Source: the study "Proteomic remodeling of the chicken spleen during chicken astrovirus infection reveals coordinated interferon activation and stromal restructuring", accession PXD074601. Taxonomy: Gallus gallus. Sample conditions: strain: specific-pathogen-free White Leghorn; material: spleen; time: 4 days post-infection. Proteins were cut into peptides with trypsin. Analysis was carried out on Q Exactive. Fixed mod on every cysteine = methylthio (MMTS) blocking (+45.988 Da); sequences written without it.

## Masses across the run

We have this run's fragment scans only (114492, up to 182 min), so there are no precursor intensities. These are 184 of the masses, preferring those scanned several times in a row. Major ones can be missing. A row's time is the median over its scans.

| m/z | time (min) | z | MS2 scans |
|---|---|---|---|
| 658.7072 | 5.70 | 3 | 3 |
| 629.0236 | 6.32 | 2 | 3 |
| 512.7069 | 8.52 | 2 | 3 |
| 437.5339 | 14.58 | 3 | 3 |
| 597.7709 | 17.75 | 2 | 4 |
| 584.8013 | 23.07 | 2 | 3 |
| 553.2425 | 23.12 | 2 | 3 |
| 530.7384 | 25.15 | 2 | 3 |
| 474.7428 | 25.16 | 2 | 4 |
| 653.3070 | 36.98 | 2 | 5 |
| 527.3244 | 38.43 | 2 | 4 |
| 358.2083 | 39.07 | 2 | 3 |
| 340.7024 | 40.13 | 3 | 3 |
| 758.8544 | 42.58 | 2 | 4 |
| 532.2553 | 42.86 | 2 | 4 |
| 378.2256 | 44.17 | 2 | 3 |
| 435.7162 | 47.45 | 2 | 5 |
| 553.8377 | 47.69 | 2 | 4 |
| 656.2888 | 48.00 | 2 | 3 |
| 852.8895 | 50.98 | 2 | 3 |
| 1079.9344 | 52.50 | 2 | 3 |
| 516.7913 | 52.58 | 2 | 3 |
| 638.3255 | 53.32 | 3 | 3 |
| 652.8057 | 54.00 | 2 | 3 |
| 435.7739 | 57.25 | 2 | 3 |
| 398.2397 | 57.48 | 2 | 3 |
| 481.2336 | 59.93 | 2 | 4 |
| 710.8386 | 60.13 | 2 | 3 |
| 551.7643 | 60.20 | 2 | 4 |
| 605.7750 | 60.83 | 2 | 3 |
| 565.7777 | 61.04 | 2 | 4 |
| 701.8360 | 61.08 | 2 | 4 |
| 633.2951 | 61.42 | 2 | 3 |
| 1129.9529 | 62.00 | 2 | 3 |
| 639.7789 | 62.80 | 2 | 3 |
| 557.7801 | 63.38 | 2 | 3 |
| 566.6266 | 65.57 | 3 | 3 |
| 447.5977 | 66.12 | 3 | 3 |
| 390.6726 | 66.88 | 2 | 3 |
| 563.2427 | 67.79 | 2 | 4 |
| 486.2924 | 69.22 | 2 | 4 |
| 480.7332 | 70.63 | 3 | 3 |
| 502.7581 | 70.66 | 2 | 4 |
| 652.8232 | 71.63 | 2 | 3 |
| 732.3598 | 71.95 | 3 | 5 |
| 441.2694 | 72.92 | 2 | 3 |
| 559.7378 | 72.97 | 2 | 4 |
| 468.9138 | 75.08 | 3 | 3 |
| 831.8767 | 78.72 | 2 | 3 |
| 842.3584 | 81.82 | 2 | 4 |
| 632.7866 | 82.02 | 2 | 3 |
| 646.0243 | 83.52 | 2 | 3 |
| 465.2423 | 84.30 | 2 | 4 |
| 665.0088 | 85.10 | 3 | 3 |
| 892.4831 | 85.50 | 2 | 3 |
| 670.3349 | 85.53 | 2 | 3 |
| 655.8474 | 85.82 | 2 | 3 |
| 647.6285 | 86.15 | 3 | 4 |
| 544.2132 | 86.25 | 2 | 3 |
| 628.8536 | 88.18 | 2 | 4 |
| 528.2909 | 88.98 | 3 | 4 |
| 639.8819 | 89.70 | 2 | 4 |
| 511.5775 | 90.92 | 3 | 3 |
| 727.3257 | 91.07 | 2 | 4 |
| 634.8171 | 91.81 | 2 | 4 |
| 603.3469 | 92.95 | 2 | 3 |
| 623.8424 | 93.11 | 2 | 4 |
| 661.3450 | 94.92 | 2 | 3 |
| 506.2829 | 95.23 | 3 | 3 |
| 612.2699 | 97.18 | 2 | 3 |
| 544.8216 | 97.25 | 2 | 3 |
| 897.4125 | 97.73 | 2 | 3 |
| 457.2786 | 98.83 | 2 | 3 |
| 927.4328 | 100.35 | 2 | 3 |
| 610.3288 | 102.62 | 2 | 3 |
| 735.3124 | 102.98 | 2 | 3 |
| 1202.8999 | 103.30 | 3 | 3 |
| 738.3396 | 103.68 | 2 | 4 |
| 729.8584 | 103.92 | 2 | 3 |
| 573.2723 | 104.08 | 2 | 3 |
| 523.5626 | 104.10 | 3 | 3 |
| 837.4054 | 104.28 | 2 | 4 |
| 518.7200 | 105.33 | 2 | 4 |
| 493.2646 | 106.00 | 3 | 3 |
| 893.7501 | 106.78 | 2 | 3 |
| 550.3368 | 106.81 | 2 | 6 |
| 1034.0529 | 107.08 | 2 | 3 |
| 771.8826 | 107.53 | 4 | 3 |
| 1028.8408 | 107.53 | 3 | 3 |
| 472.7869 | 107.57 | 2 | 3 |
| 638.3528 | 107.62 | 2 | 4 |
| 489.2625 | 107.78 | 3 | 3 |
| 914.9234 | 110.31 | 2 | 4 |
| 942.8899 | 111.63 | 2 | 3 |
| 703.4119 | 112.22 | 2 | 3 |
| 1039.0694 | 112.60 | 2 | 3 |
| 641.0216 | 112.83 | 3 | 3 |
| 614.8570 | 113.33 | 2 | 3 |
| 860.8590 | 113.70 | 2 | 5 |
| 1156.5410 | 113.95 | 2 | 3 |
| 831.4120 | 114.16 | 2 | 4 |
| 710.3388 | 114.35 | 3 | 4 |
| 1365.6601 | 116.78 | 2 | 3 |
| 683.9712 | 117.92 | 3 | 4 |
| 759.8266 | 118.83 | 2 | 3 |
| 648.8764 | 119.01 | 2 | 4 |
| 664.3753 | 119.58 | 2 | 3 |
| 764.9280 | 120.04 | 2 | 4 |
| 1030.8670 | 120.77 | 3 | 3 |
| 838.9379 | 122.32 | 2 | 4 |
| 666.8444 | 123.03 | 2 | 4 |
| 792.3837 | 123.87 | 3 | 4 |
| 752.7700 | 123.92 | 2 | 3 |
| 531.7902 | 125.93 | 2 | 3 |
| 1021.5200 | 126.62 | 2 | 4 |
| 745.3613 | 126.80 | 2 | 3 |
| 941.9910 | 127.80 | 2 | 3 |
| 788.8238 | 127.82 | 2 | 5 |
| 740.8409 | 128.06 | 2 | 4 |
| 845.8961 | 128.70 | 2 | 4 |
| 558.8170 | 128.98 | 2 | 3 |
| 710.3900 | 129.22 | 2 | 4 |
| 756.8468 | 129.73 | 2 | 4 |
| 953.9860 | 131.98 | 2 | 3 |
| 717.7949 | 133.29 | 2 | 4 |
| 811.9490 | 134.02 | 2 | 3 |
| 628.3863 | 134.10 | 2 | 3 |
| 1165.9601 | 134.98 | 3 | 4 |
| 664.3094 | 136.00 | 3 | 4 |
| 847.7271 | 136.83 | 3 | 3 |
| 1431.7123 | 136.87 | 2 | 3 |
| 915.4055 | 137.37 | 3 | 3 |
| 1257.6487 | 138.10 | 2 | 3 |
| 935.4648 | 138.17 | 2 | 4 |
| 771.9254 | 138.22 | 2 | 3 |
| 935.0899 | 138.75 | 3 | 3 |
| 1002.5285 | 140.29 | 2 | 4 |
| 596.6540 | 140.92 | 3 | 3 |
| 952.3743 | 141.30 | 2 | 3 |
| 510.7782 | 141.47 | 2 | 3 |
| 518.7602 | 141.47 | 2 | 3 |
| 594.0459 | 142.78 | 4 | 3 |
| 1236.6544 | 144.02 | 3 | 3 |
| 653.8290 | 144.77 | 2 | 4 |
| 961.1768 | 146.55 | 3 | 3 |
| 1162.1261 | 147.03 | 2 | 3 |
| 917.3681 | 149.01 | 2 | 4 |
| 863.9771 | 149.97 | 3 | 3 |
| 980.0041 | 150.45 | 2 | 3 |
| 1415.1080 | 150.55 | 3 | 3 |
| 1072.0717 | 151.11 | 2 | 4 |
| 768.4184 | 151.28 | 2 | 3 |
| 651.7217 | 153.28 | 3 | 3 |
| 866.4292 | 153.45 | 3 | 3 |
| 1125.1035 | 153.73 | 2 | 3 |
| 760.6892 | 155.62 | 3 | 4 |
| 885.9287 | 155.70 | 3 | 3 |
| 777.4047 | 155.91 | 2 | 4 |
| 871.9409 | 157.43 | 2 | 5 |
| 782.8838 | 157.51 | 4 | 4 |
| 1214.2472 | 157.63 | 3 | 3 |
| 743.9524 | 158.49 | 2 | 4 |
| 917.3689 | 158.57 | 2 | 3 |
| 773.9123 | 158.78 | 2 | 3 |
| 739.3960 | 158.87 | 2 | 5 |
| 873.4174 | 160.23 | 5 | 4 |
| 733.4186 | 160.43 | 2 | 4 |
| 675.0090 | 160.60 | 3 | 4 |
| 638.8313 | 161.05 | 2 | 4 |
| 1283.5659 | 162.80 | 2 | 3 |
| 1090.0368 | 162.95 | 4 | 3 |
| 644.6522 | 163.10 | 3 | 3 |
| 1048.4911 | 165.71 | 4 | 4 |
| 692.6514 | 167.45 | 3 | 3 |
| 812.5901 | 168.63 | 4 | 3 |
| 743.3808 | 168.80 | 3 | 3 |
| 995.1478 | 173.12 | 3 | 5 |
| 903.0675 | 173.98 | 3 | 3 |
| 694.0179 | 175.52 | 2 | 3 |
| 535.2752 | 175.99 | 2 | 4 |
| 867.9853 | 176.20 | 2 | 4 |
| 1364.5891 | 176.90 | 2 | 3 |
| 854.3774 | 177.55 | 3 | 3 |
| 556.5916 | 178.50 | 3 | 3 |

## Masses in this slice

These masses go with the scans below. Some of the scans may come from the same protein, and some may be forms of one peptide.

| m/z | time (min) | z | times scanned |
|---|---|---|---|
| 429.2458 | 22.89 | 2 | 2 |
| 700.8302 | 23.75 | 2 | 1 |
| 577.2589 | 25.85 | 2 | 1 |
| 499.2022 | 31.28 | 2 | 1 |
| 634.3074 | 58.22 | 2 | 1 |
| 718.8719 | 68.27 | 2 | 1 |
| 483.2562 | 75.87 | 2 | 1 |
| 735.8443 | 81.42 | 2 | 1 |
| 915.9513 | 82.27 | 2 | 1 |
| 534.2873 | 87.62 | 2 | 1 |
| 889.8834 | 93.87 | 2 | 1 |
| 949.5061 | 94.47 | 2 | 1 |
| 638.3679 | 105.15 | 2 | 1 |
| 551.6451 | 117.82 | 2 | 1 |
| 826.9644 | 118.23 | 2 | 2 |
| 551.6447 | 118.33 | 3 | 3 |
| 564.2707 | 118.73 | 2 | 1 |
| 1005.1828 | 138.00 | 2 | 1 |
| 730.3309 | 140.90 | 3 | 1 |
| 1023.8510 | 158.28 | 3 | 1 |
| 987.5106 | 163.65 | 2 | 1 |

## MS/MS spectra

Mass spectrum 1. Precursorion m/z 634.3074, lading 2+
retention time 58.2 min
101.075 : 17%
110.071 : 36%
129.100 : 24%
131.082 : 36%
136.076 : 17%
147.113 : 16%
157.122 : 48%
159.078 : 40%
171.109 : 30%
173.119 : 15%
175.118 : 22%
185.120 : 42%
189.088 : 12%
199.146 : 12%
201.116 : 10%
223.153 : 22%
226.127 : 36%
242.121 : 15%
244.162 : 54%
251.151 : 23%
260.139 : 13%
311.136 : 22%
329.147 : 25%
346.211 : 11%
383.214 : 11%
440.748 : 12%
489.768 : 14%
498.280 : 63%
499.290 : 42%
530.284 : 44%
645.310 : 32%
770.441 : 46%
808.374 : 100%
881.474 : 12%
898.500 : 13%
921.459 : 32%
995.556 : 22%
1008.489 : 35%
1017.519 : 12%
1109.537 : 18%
Proposed peptide: SATSIYDFHAR, probability 99%
Protein: Glutathione peroxidase (GPX4, A0A8V1AGW9)
Annotated peaks:
m/z 110.071: Imm-H
m/z 131.082: a2
m/z 136.076: Imm-Y
m/z 159.078: b2
m/z 175.118: y1
m/z 189.088: int. TS
m/z 329.147: b4-H2O
m/z 383.214: y3
m/z 530.284: y4
m/z 645.310: y5
m/z 808.374: y6
m/z 921.459: y7
m/z 1008.489: y8
m/z 1109.537: y9

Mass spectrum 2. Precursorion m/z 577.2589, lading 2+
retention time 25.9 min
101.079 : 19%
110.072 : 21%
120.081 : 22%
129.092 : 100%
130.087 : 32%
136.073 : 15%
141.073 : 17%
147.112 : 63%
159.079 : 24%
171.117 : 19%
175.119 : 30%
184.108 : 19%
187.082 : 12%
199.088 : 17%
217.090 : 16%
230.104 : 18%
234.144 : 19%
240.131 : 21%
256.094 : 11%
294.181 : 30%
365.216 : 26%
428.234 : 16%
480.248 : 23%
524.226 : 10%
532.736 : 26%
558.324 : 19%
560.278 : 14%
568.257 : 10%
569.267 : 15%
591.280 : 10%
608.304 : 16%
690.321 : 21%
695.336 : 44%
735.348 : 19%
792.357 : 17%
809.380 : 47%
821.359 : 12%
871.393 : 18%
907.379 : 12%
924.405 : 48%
Proposed peptide: AGTDNSQDAFK, probability 99%
Protein: DNA-binding protein Ikaros (IKZF1, O42410)
Annotated peaks:
m/z 120.081: Imm-F
m/z 130.087: y1-NH3
m/z 147.112: y1
m/z 294.181: y2
m/z 365.216: y3
m/z 480.248: y4
m/z 532.736: y10-H2O^2
m/z 568.257: precursor-H2O^2
m/z 591.280: y5-NH3
m/z 608.304: y5
m/z 695.336: y6
m/z 792.357: y7-NH3
m/z 809.380: y7
m/z 907.379: y8-NH3
m/z 924.405: y8

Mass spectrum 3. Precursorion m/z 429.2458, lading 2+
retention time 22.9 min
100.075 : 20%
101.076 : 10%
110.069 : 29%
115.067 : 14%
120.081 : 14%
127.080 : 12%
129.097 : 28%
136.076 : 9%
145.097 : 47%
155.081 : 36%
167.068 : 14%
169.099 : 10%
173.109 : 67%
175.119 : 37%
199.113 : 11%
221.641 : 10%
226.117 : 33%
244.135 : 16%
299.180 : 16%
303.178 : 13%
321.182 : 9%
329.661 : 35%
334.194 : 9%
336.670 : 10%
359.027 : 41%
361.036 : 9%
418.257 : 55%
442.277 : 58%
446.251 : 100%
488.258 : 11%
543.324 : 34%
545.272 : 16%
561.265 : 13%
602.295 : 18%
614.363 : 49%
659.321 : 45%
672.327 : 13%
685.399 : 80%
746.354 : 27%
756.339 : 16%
Proposed peptide: ATAATPAVR, probability 99%
Protein: Polyadenylate-binding protein (PABPC1, A0A8V0YD15)
Annotated peaks:
m/z 145.097: a2
m/z 155.081: b2-H2O
m/z 175.119: y1
m/z 221.641: y4^2
m/z 226.117: b3-H2O
m/z 334.194: y7-H2O^2
m/z 442.277: y4
m/z 543.324: y5
m/z 614.363: y6
m/z 685.399: y7

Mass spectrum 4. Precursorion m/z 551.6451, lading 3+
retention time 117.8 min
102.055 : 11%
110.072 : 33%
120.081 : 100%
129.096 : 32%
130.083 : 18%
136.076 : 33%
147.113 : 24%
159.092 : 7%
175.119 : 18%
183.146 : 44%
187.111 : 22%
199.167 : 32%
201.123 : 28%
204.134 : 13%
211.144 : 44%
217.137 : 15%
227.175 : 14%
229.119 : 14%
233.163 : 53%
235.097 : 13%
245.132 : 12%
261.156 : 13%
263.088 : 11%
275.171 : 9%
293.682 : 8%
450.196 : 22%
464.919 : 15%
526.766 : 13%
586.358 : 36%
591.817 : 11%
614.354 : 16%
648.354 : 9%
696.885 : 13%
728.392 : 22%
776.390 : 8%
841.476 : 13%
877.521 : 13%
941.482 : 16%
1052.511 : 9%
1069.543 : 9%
Proposed peptide: LFPLIQSMHPTLAGK, probability 99%
Protein: Polyadenylate-binding protein (PABPC1, A0A8V0YD15)
Annotated peaks:
m/z 110.072: Imm-H
m/z 120.081: Imm-F
m/z 147.113: y1
m/z 187.111: y2-NH3
m/z 204.134: y2
m/z 211.144: int. PL
m/z 227.175: int. LI
m/z 233.163: a2
m/z 261.156: b2
m/z 275.171: y3
m/z 293.682: y6^2
m/z 526.766: y10-NH3^2
m/z 586.358: y6
m/z 591.817: y11^2
m/z 648.354: y12^2
m/z 696.885: y13^2
m/z 941.482: y9
m/z 1052.511: y10-NH3
m/z 1069.543: y10

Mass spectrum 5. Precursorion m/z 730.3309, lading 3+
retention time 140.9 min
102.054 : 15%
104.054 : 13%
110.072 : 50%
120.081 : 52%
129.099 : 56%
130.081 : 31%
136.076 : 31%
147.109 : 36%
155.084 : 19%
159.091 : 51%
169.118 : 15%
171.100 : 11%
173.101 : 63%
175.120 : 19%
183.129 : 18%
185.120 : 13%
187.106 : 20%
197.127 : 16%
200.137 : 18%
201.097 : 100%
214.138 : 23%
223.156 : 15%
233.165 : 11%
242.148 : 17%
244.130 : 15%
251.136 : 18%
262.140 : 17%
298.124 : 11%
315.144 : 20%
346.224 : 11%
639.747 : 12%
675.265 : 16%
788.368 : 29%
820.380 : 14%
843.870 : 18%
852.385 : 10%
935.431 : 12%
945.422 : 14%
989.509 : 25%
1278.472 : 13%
Proposed peptide: AEVWQLLAGCHDNEAMLDK, probability 90%
Protein: Rab GTPase-activating protein 1-like (RABGAP1L, Q5ZJ17)
Annotated peaks:
m/z 102.054: Imm-E
m/z 104.054: Imm-M
m/z 110.072: Imm-H
m/z 159.091: Imm-W
m/z 244.130: y2-H2O
m/z 262.140: y2
m/z 639.747: y11^2
m/z 675.265: y12^2
m/z 788.368: y14^2
m/z 820.380: y7
m/z 843.870: y15-NH3^2
m/z 852.385: y15^2
m/z 935.431: y8
m/z 945.422: y16^2
m/z 1278.472: y11

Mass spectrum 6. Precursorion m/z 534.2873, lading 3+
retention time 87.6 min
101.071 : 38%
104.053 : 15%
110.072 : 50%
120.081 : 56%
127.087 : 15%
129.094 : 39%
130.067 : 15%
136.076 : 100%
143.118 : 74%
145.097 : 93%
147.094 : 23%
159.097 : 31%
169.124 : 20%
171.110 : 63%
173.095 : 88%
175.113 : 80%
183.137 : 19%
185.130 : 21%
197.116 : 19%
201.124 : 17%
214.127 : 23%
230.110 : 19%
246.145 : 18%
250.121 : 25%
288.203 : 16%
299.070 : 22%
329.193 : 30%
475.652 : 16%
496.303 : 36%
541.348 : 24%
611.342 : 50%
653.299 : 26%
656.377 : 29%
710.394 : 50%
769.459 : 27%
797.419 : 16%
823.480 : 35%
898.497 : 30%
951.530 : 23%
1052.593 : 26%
Proposed peptide: TAVNYTQLVDLHAR, probability 90%
Protein: Glutathione peroxidase (GPX4, A0A8V1AGW9)
Annotated peaks:
m/z 101.071: Imm-Q
m/z 110.072: Imm-H
m/z 136.076: Imm-Y
m/z 145.097: a2
m/z 173.095: b2
m/z 496.303: y4
m/z 710.394: y6
m/z 823.480: y7
m/z 951.530: y8
m/z 1052.593: y9

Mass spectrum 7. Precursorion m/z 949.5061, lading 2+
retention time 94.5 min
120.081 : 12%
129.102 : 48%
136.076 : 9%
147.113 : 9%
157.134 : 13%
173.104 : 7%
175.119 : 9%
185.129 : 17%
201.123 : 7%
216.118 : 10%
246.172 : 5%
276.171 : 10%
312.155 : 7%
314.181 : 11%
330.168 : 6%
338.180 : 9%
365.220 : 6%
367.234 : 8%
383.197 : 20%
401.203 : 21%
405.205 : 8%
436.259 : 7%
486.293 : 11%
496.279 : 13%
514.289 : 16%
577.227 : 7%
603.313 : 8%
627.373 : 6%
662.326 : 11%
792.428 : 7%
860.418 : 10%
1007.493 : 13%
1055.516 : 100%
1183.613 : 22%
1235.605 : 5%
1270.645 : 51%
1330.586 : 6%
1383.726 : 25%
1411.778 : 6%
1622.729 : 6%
Proposed peptide: ALESLLSKPVTYQEYR selected as M+1, probability 99%
Protein: BCL2 like 13 (BCL2L13, A0A8V0YHC3)
Annotated peaks:
m/z 136.076: Imm-Y
m/z 157.134: a2
m/z 175.119: y1
m/z 185.129: b2
m/z 201.123: int. SL
m/z 312.155: int. LES-H2O
m/z 330.168: int. LES
m/z 338.180: y2
m/z 383.197: b4-H2O
m/z 401.203: b4
m/z 486.293: a5
m/z 496.279: b5-H2O
m/z 514.289: b5
m/z 627.373: b6
m/z 792.428: y13^2
m/z 1055.516: y8
m/z 1183.613: y9
m/z 1270.645: y10
m/z 1383.726: y11

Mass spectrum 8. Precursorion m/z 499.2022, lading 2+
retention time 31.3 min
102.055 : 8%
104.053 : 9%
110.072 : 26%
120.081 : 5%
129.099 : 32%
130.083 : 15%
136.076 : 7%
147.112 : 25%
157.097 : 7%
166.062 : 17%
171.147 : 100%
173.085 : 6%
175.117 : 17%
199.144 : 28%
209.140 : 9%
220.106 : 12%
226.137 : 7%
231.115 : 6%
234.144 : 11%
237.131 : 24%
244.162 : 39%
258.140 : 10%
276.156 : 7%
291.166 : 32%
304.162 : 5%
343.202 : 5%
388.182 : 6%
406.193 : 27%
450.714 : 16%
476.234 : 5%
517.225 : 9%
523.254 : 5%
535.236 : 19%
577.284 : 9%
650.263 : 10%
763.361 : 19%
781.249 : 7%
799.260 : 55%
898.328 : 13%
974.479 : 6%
Proposed peptide: VVCDEN[+0.9840]GSK, probability 99%
Protein: Polyadenylate-binding protein (PABPC1, A0A8V0YD15)
Annotated peaks:
m/z 102.055: Imm-E
m/z 147.112: y1
m/z 171.147: a2
m/z 199.144: b2
m/z 234.144: y2
m/z 291.166: y3
m/z 388.182: y4-H2O
m/z 406.193: y4
m/z 517.225: y5-H2O
m/z 535.236: y5
m/z 650.263: y6
m/z 781.249: y7-H2O
m/z 799.260: y7
m/z 898.328: y8

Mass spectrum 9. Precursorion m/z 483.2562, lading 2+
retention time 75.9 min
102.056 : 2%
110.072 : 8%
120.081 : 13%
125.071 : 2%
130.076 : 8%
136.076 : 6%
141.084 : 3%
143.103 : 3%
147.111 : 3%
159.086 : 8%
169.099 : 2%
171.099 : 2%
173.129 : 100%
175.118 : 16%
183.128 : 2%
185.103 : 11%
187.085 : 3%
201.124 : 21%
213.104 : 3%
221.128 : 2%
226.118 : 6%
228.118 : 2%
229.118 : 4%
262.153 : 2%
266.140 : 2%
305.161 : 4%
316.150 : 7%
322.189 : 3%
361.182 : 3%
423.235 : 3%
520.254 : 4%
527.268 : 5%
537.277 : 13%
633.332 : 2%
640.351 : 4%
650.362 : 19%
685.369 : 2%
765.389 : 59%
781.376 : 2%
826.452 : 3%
Proposed peptide: SIDINTFR, probability 99%
Protein: Stromal membrane-associated protein 2 (SMAP2, Q5F413)
Annotated peaks:
m/z 120.081: Imm-F
m/z 173.129: a2
m/z 175.118: y1
m/z 201.124: b2
m/z 229.118: int. ID
m/z 305.161: y2-NH3
m/z 316.150: b3
m/z 322.189: y2
m/z 423.235: y3
m/z 520.254: y4-NH3
m/z 537.277: y4
m/z 633.332: y5-NH3
m/z 650.362: y5
m/z 765.389: y6

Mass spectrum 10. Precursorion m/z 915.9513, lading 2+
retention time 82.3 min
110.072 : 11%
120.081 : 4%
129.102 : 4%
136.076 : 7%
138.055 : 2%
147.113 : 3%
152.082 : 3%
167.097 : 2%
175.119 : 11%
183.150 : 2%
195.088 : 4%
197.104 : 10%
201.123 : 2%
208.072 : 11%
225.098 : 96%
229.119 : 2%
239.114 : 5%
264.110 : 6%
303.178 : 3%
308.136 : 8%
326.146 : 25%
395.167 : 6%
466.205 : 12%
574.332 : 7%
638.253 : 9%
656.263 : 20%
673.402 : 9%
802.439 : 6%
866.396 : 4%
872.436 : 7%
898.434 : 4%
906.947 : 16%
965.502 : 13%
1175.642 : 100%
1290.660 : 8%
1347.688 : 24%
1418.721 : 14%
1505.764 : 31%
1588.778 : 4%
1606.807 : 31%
Proposed peptide: SHTSAGDPIYEVASLQR, probability 99%
Protein: Rab GTPase-activating protein 1-like (RABGAP1L, Q5ZJ17)
Annotated peaks:
m/z 110.072: Imm-H
m/z 136.076: Imm-Y
m/z 175.119: y1
m/z 197.104: a2
m/z 201.123: int. SL
m/z 225.098: b2
m/z 229.119: int. EV
m/z 239.114: int. HT
m/z 303.178: y2
m/z 308.136: b3-H2O
m/z 326.146: b3
m/z 395.167: b4-H2O
m/z 466.205: b5-H2O
m/z 574.332: y5
m/z 638.253: b7-H2O
m/z 656.263: b7
m/z 673.402: y6
m/z 802.439: y7
m/z 866.396: b9
m/z 872.436: y16^2
m/z 906.947: precursor-H2O^2
m/z 965.502: y8
m/z 1175.642: y10
m/z 1290.660: y11
m/z 1347.688: y12
m/z 1418.721: y13
m/z 1505.764: y14
m/z 1588.778: y15-H2O
m/z 1606.807: y15

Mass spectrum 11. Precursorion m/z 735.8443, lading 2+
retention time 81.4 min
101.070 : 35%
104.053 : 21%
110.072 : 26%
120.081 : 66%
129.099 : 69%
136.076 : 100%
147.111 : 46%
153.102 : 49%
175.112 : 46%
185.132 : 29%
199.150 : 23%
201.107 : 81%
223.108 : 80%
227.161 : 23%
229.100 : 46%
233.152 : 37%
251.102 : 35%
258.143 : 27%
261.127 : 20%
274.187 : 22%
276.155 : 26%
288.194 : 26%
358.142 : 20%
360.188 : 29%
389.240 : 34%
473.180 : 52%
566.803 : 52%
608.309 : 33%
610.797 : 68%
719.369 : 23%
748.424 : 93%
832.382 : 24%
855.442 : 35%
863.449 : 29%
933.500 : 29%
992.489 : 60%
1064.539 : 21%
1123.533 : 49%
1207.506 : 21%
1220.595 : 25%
Proposed peptide: YSPMEDPYVIEK, probability 99%
Protein: Glutathione peroxidase (GPX4, A0A8V1AGW9)
Annotated peaks:
m/z 104.053: Imm-M
m/z 136.076: Imm-Y
m/z 147.111: y1
m/z 201.107: int. PM-CO
m/z 223.108: a2
m/z 229.100: int. PM
m/z 251.102: b2
m/z 258.143: y2-H2O
m/z 276.155: y2
m/z 358.142: int. PME
m/z 360.188: int. PYV
m/z 389.240: y3
m/z 610.797: y10^2
m/z 748.424: y6
m/z 863.449: y7
m/z 992.489: y8
m/z 1123.533: y9
m/z 1220.595: y10

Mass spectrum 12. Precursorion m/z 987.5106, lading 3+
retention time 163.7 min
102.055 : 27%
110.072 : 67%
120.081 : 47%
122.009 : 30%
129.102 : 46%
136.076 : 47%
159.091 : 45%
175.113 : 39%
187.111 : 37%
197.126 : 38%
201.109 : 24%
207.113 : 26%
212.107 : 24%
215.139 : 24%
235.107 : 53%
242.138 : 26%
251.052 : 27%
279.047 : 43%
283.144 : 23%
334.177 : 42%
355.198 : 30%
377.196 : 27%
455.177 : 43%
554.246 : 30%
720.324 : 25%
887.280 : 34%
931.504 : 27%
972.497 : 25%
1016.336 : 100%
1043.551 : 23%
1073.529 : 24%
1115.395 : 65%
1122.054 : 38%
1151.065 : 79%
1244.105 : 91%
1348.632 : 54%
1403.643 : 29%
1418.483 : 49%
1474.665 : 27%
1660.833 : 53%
Proposed peptide: AYVITGIWNPNAPMFLVLNEETPKDK, probability 60%
Protein: Rab GTPase-activating protein 1-like (RABGAP1L, Q5ZJ17), if the peptide is right
Annotated peaks:
m/z 102.055: Imm-E
m/z 120.081: Imm-F
m/z 129.102: y1-H2O
m/z 136.076: Imm-Y
m/z 159.091: Imm-W
m/z 207.113: a2
m/z 235.107: b2
m/z 334.177: b3
m/z 1073.529: y9
m/z 1122.054: y19^2
m/z 1660.833: y14

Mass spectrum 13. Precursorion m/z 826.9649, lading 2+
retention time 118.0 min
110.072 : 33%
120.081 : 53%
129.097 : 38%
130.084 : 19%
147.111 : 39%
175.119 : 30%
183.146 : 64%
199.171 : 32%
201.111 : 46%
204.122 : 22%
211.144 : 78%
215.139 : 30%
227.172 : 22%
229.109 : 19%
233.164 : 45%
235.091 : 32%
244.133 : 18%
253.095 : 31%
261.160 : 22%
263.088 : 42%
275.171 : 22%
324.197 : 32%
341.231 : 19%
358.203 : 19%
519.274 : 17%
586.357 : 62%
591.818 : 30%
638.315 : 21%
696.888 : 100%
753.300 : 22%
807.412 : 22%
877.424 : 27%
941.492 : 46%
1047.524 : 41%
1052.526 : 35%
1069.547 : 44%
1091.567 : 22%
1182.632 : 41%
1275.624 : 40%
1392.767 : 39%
The same neutral mass as scan 4, at another charge and at about the same time. Shared peaks include that scan's b2, y1, y3, y6, y9, y10, y11^2 and y13^2.
Proposed peptide: LFPLIQSMHPTLAGK, probability 99%
Protein: Polyadenylate-binding protein (PABPC1, A0A8V0YD15)
Annotated peaks:
m/z 110.072: Imm-H
m/z 120.081: Imm-F
m/z 130.084: y1-NH3
m/z 147.111: y1
m/z 211.144: int. PL
m/z 215.139: int. TL
m/z 233.164: a2
m/z 261.160: b2
m/z 275.171: y3
m/z 586.357: y6
m/z 591.818: y11^2
m/z 696.888: y13^2
m/z 941.492: y9
m/z 1052.526: y10-NH3
m/z 1069.547: y10
m/z 1182.632: y11
m/z 1392.767: y13

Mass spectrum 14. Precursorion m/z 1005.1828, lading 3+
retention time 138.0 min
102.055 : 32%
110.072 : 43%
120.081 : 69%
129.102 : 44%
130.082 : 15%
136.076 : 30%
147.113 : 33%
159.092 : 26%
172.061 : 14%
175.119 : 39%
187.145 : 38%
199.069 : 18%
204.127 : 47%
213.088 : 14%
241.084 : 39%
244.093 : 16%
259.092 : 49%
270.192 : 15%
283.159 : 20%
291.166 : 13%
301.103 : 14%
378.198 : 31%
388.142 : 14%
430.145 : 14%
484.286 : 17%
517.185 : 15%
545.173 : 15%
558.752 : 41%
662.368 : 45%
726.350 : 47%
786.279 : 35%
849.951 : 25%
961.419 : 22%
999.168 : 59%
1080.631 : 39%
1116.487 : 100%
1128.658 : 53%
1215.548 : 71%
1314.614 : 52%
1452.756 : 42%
Proposed peptide: RIPEAVSTLINEEFVVVHQQTEDSSGK selected as M+1, probability 90%
Protein: Rab GTPase-activating protein 1-like (RABGAP1L, Q5ZJ17)
Annotated peaks:
m/z 102.055: Imm-E
m/z 110.072: Imm-H
m/z 120.081: Imm-F
m/z 129.102: y1-H2O
m/z 147.113: y1
m/z 175.119: b3-H2O^2
m/z 244.093: int. NE
m/z 259.092: int. EE
m/z 270.192: b2
m/z 291.166: y3
m/z 378.198: y4
m/z 484.286: b9^2
m/z 558.752: y10^2
m/z 662.368: b12^2
m/z 849.951: b15^2
m/z 961.419: y9-H2O
m/z 999.168: precursor-NH3^3
m/z 1080.631: b10
m/z 1116.487: y10
m/z 1215.548: y11
m/z 1314.614: y12
m/z 1452.756: b13

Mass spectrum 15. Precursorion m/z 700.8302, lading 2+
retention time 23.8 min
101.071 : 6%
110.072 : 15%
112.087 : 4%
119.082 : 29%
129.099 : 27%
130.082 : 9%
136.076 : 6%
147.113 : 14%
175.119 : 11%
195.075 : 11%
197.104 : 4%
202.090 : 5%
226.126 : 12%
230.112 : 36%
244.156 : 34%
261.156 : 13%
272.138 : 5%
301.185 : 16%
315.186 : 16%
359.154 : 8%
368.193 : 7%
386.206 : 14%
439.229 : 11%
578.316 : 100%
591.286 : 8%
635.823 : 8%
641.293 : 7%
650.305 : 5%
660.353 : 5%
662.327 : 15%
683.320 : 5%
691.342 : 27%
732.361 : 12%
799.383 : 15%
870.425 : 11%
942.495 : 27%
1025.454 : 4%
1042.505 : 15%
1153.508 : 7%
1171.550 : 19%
Proposed peptide: TQETAAHASGWNK, probability 99%
Protein: BCL2 like 13 (BCL2L13, A0A8V0YHC3)
Annotated peaks:
m/z 101.071: Imm-Q
m/z 110.072: Imm-H
m/z 147.113: y1
m/z 230.112: b2
m/z 261.156: y2
m/z 359.154: b3
m/z 591.286: y5
m/z 641.293: y12-H2O^2
m/z 650.305: y12^2
m/z 662.327: y6
m/z 799.383: y7
m/z 870.425: y8
m/z 1042.505: y10
m/z 1171.550: y11

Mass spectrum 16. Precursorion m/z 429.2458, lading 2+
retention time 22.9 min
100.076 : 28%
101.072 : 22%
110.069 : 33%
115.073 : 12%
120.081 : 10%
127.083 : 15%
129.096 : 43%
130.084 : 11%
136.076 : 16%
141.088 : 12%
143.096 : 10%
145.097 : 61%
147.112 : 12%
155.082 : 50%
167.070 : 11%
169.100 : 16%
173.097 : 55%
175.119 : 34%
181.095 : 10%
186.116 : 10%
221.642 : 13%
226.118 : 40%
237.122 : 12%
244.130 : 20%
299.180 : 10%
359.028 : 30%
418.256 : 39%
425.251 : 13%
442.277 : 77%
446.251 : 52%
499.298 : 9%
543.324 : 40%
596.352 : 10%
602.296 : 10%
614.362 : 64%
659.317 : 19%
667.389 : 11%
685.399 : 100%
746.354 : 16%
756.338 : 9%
Same precursor as scan 3 and at about the same time. Recurring here: that scan's y1, y4, y4^2, y5, y6 and y7.
Proposed peptide: ATAATPAVR, probability 99%
Protein: Polyadenylate-binding protein (PABPC1, A0A8V0YD15)
Annotated peaks:
m/z 145.097: a2
m/z 155.082: b2-H2O
m/z 175.119: y1
m/z 221.642: y4^2
m/z 226.118: b3-H2O
m/z 244.130: b3
m/z 425.251: y4-NH3
m/z 442.277: y4
m/z 543.324: y5
m/z 596.352: y6-H2O
m/z 614.362: y6
m/z 667.389: y7-H2O
m/z 685.399: y7

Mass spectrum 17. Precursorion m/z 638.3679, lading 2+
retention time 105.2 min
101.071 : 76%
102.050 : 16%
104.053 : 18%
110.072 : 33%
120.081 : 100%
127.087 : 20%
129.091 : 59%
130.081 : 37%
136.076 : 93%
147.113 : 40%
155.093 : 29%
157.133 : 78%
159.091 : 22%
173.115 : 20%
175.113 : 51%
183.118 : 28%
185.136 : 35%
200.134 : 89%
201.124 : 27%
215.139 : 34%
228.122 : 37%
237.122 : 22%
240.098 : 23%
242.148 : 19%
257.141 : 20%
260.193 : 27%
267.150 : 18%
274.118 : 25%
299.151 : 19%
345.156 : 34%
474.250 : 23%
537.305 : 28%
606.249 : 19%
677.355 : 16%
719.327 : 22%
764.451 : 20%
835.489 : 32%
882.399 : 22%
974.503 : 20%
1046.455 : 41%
Proposed peptide: ALQQAYDILIK, probability 90%
Protein: DENN domain containing 4C (DENND4C, A0A8V0YX50)
Annotated peaks:
m/z 101.071: Imm-Q
m/z 136.076: Imm-Y
m/z 147.113: y1
m/z 157.133: a2
m/z 260.193: y2
m/z 537.305: y9-H2O^2
m/z 764.451: y6
m/z 835.489: y7

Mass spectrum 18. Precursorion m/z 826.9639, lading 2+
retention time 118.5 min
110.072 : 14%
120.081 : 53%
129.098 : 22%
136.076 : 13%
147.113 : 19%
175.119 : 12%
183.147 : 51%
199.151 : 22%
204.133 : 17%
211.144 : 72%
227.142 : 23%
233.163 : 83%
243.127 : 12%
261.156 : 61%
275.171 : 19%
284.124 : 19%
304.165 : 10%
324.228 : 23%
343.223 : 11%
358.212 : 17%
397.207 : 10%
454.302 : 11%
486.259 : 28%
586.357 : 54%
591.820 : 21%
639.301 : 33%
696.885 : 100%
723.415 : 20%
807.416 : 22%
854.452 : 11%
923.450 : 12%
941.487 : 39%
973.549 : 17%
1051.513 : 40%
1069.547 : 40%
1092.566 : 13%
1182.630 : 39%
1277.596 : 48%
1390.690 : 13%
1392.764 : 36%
The same neutral mass as scan 4, at another charge. Recurring here: scan 4's y1, y2, y3, y6, y9, y10, y11^2 and y13^2.
Proposed peptide: LFPLIQSMHPTLAGK, probability 99%
Protein: Polyadenylate-binding protein (PABPC1, A0A8V0YD15)
Annotated peaks:
m/z 110.072: Imm-H
m/z 120.081: Imm-F
m/z 147.113: y1
m/z 183.147: int. PL-CO
m/z 204.133: y2
m/z 211.144: int. PL
m/z 233.163: a2
m/z 261.156: b2
m/z 275.171: y3
m/z 324.228: int. PLI
m/z 358.212: b3
m/z 586.357: y6
m/z 591.820: y11^2
m/z 696.885: y13^2
m/z 723.415: y7
m/z 854.452: y8
m/z 941.487: y9
m/z 1069.547: y10
m/z 1182.630: y11
m/z 1392.764: y13

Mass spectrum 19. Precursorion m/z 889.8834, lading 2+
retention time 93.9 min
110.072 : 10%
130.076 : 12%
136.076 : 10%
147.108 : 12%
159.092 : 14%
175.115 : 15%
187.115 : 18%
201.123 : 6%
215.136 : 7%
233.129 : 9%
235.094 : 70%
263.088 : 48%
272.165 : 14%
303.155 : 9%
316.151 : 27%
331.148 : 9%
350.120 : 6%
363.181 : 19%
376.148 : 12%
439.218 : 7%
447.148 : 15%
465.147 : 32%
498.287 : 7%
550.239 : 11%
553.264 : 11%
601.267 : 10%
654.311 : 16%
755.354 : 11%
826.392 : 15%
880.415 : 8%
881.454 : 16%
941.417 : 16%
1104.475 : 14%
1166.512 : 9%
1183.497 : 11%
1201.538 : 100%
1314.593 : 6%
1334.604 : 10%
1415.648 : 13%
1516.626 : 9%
Proposed peptide: CLSDLPYDATTNYEK, probability 99%
Protein: DNA-binding protein Ikaros (IKZF1, O42410)
Annotated peaks:
m/z 136.076: Imm-Y
m/z 201.123: int. LS
m/z 235.094: a2
m/z 263.088: b2
m/z 316.151: int. LSD
m/z 350.120: b3
m/z 376.148: int. PYD
m/z 439.218: y3
m/z 465.147: b4
m/z 553.264: y4
m/z 601.267: y10^2
m/z 654.311: y5
m/z 755.354: y6
m/z 826.392: y7
m/z 941.417: y8
m/z 1104.475: y9
m/z 1201.538: y10

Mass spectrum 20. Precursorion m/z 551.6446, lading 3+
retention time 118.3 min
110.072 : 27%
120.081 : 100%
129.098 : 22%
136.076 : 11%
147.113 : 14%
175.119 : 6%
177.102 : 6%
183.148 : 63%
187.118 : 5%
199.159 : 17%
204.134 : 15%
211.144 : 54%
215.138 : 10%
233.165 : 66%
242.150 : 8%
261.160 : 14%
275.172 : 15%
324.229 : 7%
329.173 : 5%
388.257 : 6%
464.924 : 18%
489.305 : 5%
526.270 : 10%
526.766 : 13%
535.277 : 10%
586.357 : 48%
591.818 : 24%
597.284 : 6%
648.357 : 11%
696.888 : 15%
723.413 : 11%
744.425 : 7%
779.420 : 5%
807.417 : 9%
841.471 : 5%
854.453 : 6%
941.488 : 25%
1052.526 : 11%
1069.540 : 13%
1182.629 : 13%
Same neutral mass as scan 18, at another charge and at about the same time. Recurring here: that scan's y6, y7, y8, y9, y10, y11, y11^2 and y13^2.
Proposed peptide: LFPLIQSMHPTLAGK, probability 99%
Protein: Polyadenylate-binding protein (PABPC1, A0A8V0YD15)
Annotated peaks:
m/z 110.072: Imm-H
m/z 120.081: Imm-F
m/z 147.113: y1
m/z 183.148: int. PL-CO
m/z 204.134: y2
m/z 211.144: int. PL
m/z 215.138: int. TL
m/z 233.165: a2
m/z 242.150: int. IQ
m/z 261.160: b2
m/z 275.172: y3
m/z 324.229: int. PLI
m/z 388.257: y4
m/z 464.924: y13^3
m/z 489.305: y5
m/z 526.270: y10-H2O^2
m/z 526.766: y10-NH3^2
m/z 535.277: y10^2
m/z 586.357: y6
m/z 591.818: y11^2
m/z 648.357: y12^2
m/z 696.888: y13^2
m/z 723.413: y7
m/z 854.453: y8
m/z 941.488: y9
m/z 1052.526: y10-NH3
m/z 1069.540: y10
m/z 1182.629: y11

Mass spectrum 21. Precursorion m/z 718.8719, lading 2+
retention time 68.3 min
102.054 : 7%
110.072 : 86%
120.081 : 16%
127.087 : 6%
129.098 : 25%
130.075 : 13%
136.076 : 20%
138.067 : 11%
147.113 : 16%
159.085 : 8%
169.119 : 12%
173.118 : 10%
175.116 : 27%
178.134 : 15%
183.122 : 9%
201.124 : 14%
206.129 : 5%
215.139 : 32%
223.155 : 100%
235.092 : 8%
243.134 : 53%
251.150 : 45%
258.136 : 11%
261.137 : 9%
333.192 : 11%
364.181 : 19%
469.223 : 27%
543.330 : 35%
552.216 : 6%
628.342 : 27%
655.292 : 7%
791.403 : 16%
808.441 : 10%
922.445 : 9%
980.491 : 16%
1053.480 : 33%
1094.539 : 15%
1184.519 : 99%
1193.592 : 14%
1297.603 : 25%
Proposed peptide: IEVNGDGAHPLWK selected as M+1, probability 99%
Protein: Glutathione peroxidase (GPX4, A0A8V1AGW9)
Annotated peaks:
m/z 102.054: Imm-E
m/z 110.072: Imm-H
m/z 147.113: y1
m/z 215.139: a2
m/z 243.134: b2
m/z 333.192: y2
m/z 543.330: y4
m/z 808.441: y7
m/z 980.491: y9
m/z 1094.539: y10

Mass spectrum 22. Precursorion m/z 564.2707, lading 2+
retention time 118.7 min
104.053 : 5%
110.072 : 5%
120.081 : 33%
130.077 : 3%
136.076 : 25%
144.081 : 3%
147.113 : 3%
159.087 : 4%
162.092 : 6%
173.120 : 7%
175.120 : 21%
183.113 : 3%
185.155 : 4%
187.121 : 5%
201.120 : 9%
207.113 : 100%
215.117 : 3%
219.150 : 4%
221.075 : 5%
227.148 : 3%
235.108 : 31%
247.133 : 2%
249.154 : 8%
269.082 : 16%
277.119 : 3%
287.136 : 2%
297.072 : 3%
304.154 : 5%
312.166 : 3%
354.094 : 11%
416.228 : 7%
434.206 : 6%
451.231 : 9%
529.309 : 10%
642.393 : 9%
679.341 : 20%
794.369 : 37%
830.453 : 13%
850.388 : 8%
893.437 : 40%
Proposed peptide: CFGMLLSPGR selected as M+1, probability 90%
Protein: Rab GTPase-activating protein 1-like (RABGAP1L, Q5ZJ17)
Annotated peaks:
m/z 104.053: Imm-M
m/z 120.081: Imm-F
m/z 175.120: y1
m/z 215.117: y2-NH3
m/z 297.072: b2
m/z 312.166: y3-NH3
m/z 354.094: b3
m/z 416.228: y4
m/z 529.309: y5
m/z 642.393: y6
m/z 830.453: y8

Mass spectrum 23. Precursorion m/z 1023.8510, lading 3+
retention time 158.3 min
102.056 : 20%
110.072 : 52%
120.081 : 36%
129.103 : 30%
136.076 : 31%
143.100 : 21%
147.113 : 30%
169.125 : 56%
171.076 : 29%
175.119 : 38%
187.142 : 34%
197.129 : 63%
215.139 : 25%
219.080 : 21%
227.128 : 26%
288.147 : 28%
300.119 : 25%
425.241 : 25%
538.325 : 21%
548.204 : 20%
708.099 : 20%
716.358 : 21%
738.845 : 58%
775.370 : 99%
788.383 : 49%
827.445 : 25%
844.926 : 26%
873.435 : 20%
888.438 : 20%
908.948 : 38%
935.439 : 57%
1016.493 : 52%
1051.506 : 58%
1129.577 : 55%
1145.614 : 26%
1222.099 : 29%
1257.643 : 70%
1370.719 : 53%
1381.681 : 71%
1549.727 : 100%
Proposed peptide: STEPVIDLLGLDAPVPSTLTN[+0.9840]GRPCSLEK, probability 85%
Protein: Stromal membrane-associated protein 2 (SMAP2, Q5F413)
Annotated peaks:
m/z 102.056: Imm-E
m/z 129.103: y1-H2O
m/z 147.113: y1
m/z 171.076: b2-H2O
m/z 300.119: b3-H2O
m/z 425.241: int. PVID
m/z 538.325: int. PVIDL
m/z 775.370: y14^2
m/z 873.435: y16^2
m/z 908.948: y17^2
m/z 935.439: y8
m/z 1051.506: y20^2
m/z 1222.099: y23^2
m/z 1549.727: y14

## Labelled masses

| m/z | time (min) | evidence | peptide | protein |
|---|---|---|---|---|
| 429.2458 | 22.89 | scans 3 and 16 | ATAATPAVR | PABPC1 |
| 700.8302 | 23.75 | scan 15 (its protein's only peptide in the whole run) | TQETAAHASGWNK | BCL2L13 (rests on one peptide) |
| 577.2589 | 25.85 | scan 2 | AGTDNSQDAFK | IKZF1 |
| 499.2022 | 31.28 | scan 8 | VVCDEN[+0.9840]GSK | PABPC1 |
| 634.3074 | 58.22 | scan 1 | SATSIYDFHAR | GPX4 |
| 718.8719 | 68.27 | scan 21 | IEVNGDGAHPLWK selected as M+1 | GPX4 |
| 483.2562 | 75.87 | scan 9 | SIDINTFR | SMAP2 |
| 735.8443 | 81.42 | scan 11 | YSPMEDPYVIEK | GPX4 |
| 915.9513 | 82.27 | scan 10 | SHTSAGDPIYEVASLQR | RABGAP1L |
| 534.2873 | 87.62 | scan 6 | TAVNYTQLVDLHAR | GPX4 |
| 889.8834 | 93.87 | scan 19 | CLSDLPYDATTNYEK | IKZF1 |
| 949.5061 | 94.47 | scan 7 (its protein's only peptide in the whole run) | ALESLLSKPVTYQEYR selected as M+1 | BCL2L13 (rests on one peptide) |
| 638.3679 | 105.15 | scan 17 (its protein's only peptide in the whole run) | ALQQAYDILIK | DENND4C (rests on one peptide) |
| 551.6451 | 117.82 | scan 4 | LFPLIQSMHPTLAGK | PABPC1 |
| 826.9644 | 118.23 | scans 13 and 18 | LFPLIQSMHPTLAGK | PABPC1 |
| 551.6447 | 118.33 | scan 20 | LFPLIQSMHPTLAGK | PABPC1 |
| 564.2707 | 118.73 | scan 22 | CFGMLLSPGR selected as M+1 | RABGAP1L |
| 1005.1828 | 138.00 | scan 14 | RIPEAVSTLINEEFVVVHQQTEDSSGK selected as M+1 | RABGAP1L |
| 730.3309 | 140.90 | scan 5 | AEVWQLLAGCHDNEAMLDK | RABGAP1L |
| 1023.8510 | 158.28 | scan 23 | STEPVIDLLGLDAPVPSTLTN[+0.9840]GRPCSLEK | SMAP2 |
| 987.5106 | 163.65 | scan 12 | AYVITGIWNPNAPMFLVLNEETPKDK (uncertain) | RABGAP1L, if the peptide is right |

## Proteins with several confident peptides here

- Scans 1, 6, 11 and 21: 4 peptides of Glutathione peroxidase (GPX4, A0A8V1AGW9). These scans cover residues 34-44, 71-84, 128-140 and 175-186 of its 192 residues.
- Scans 2 and 19: 2 peptides of DNA-binding protein Ikaros (IKZF1, O42410). These scans cover residues 287-301 and 439-449 of its 518 residues.
- Scans 3, 4, 8, 13, 16, 18 and 20: 3 peptides of Polyadenylate-binding protein (PABPC1, A0A8V0YD15). These scans cover residues 130-138, 499-507 and 605-619 of its 675 residues.
- Scans 5, 10, 14 and 22: 4 peptides of Rab GTPase-activating protein 1-like (RABGAP1L, Q5ZJ17). These scans cover residues 12-38, 330-339, 446-462 and 546-564 of its 816 residues. Scan 12 may belong here too.
- Scans 7 and 15: 2 peptides of BCL2 like 13 (BCL2L13, A0A8V0YHC3). These scans cover residues 157-172 and 175-187 of its 504 residues.
- Scans 9 and 23: 2 peptides of Stromal membrane-associated protein 2 (SMAP2, Q5F413). These scans cover residues 127-134 and 180-208 of its 428 residues.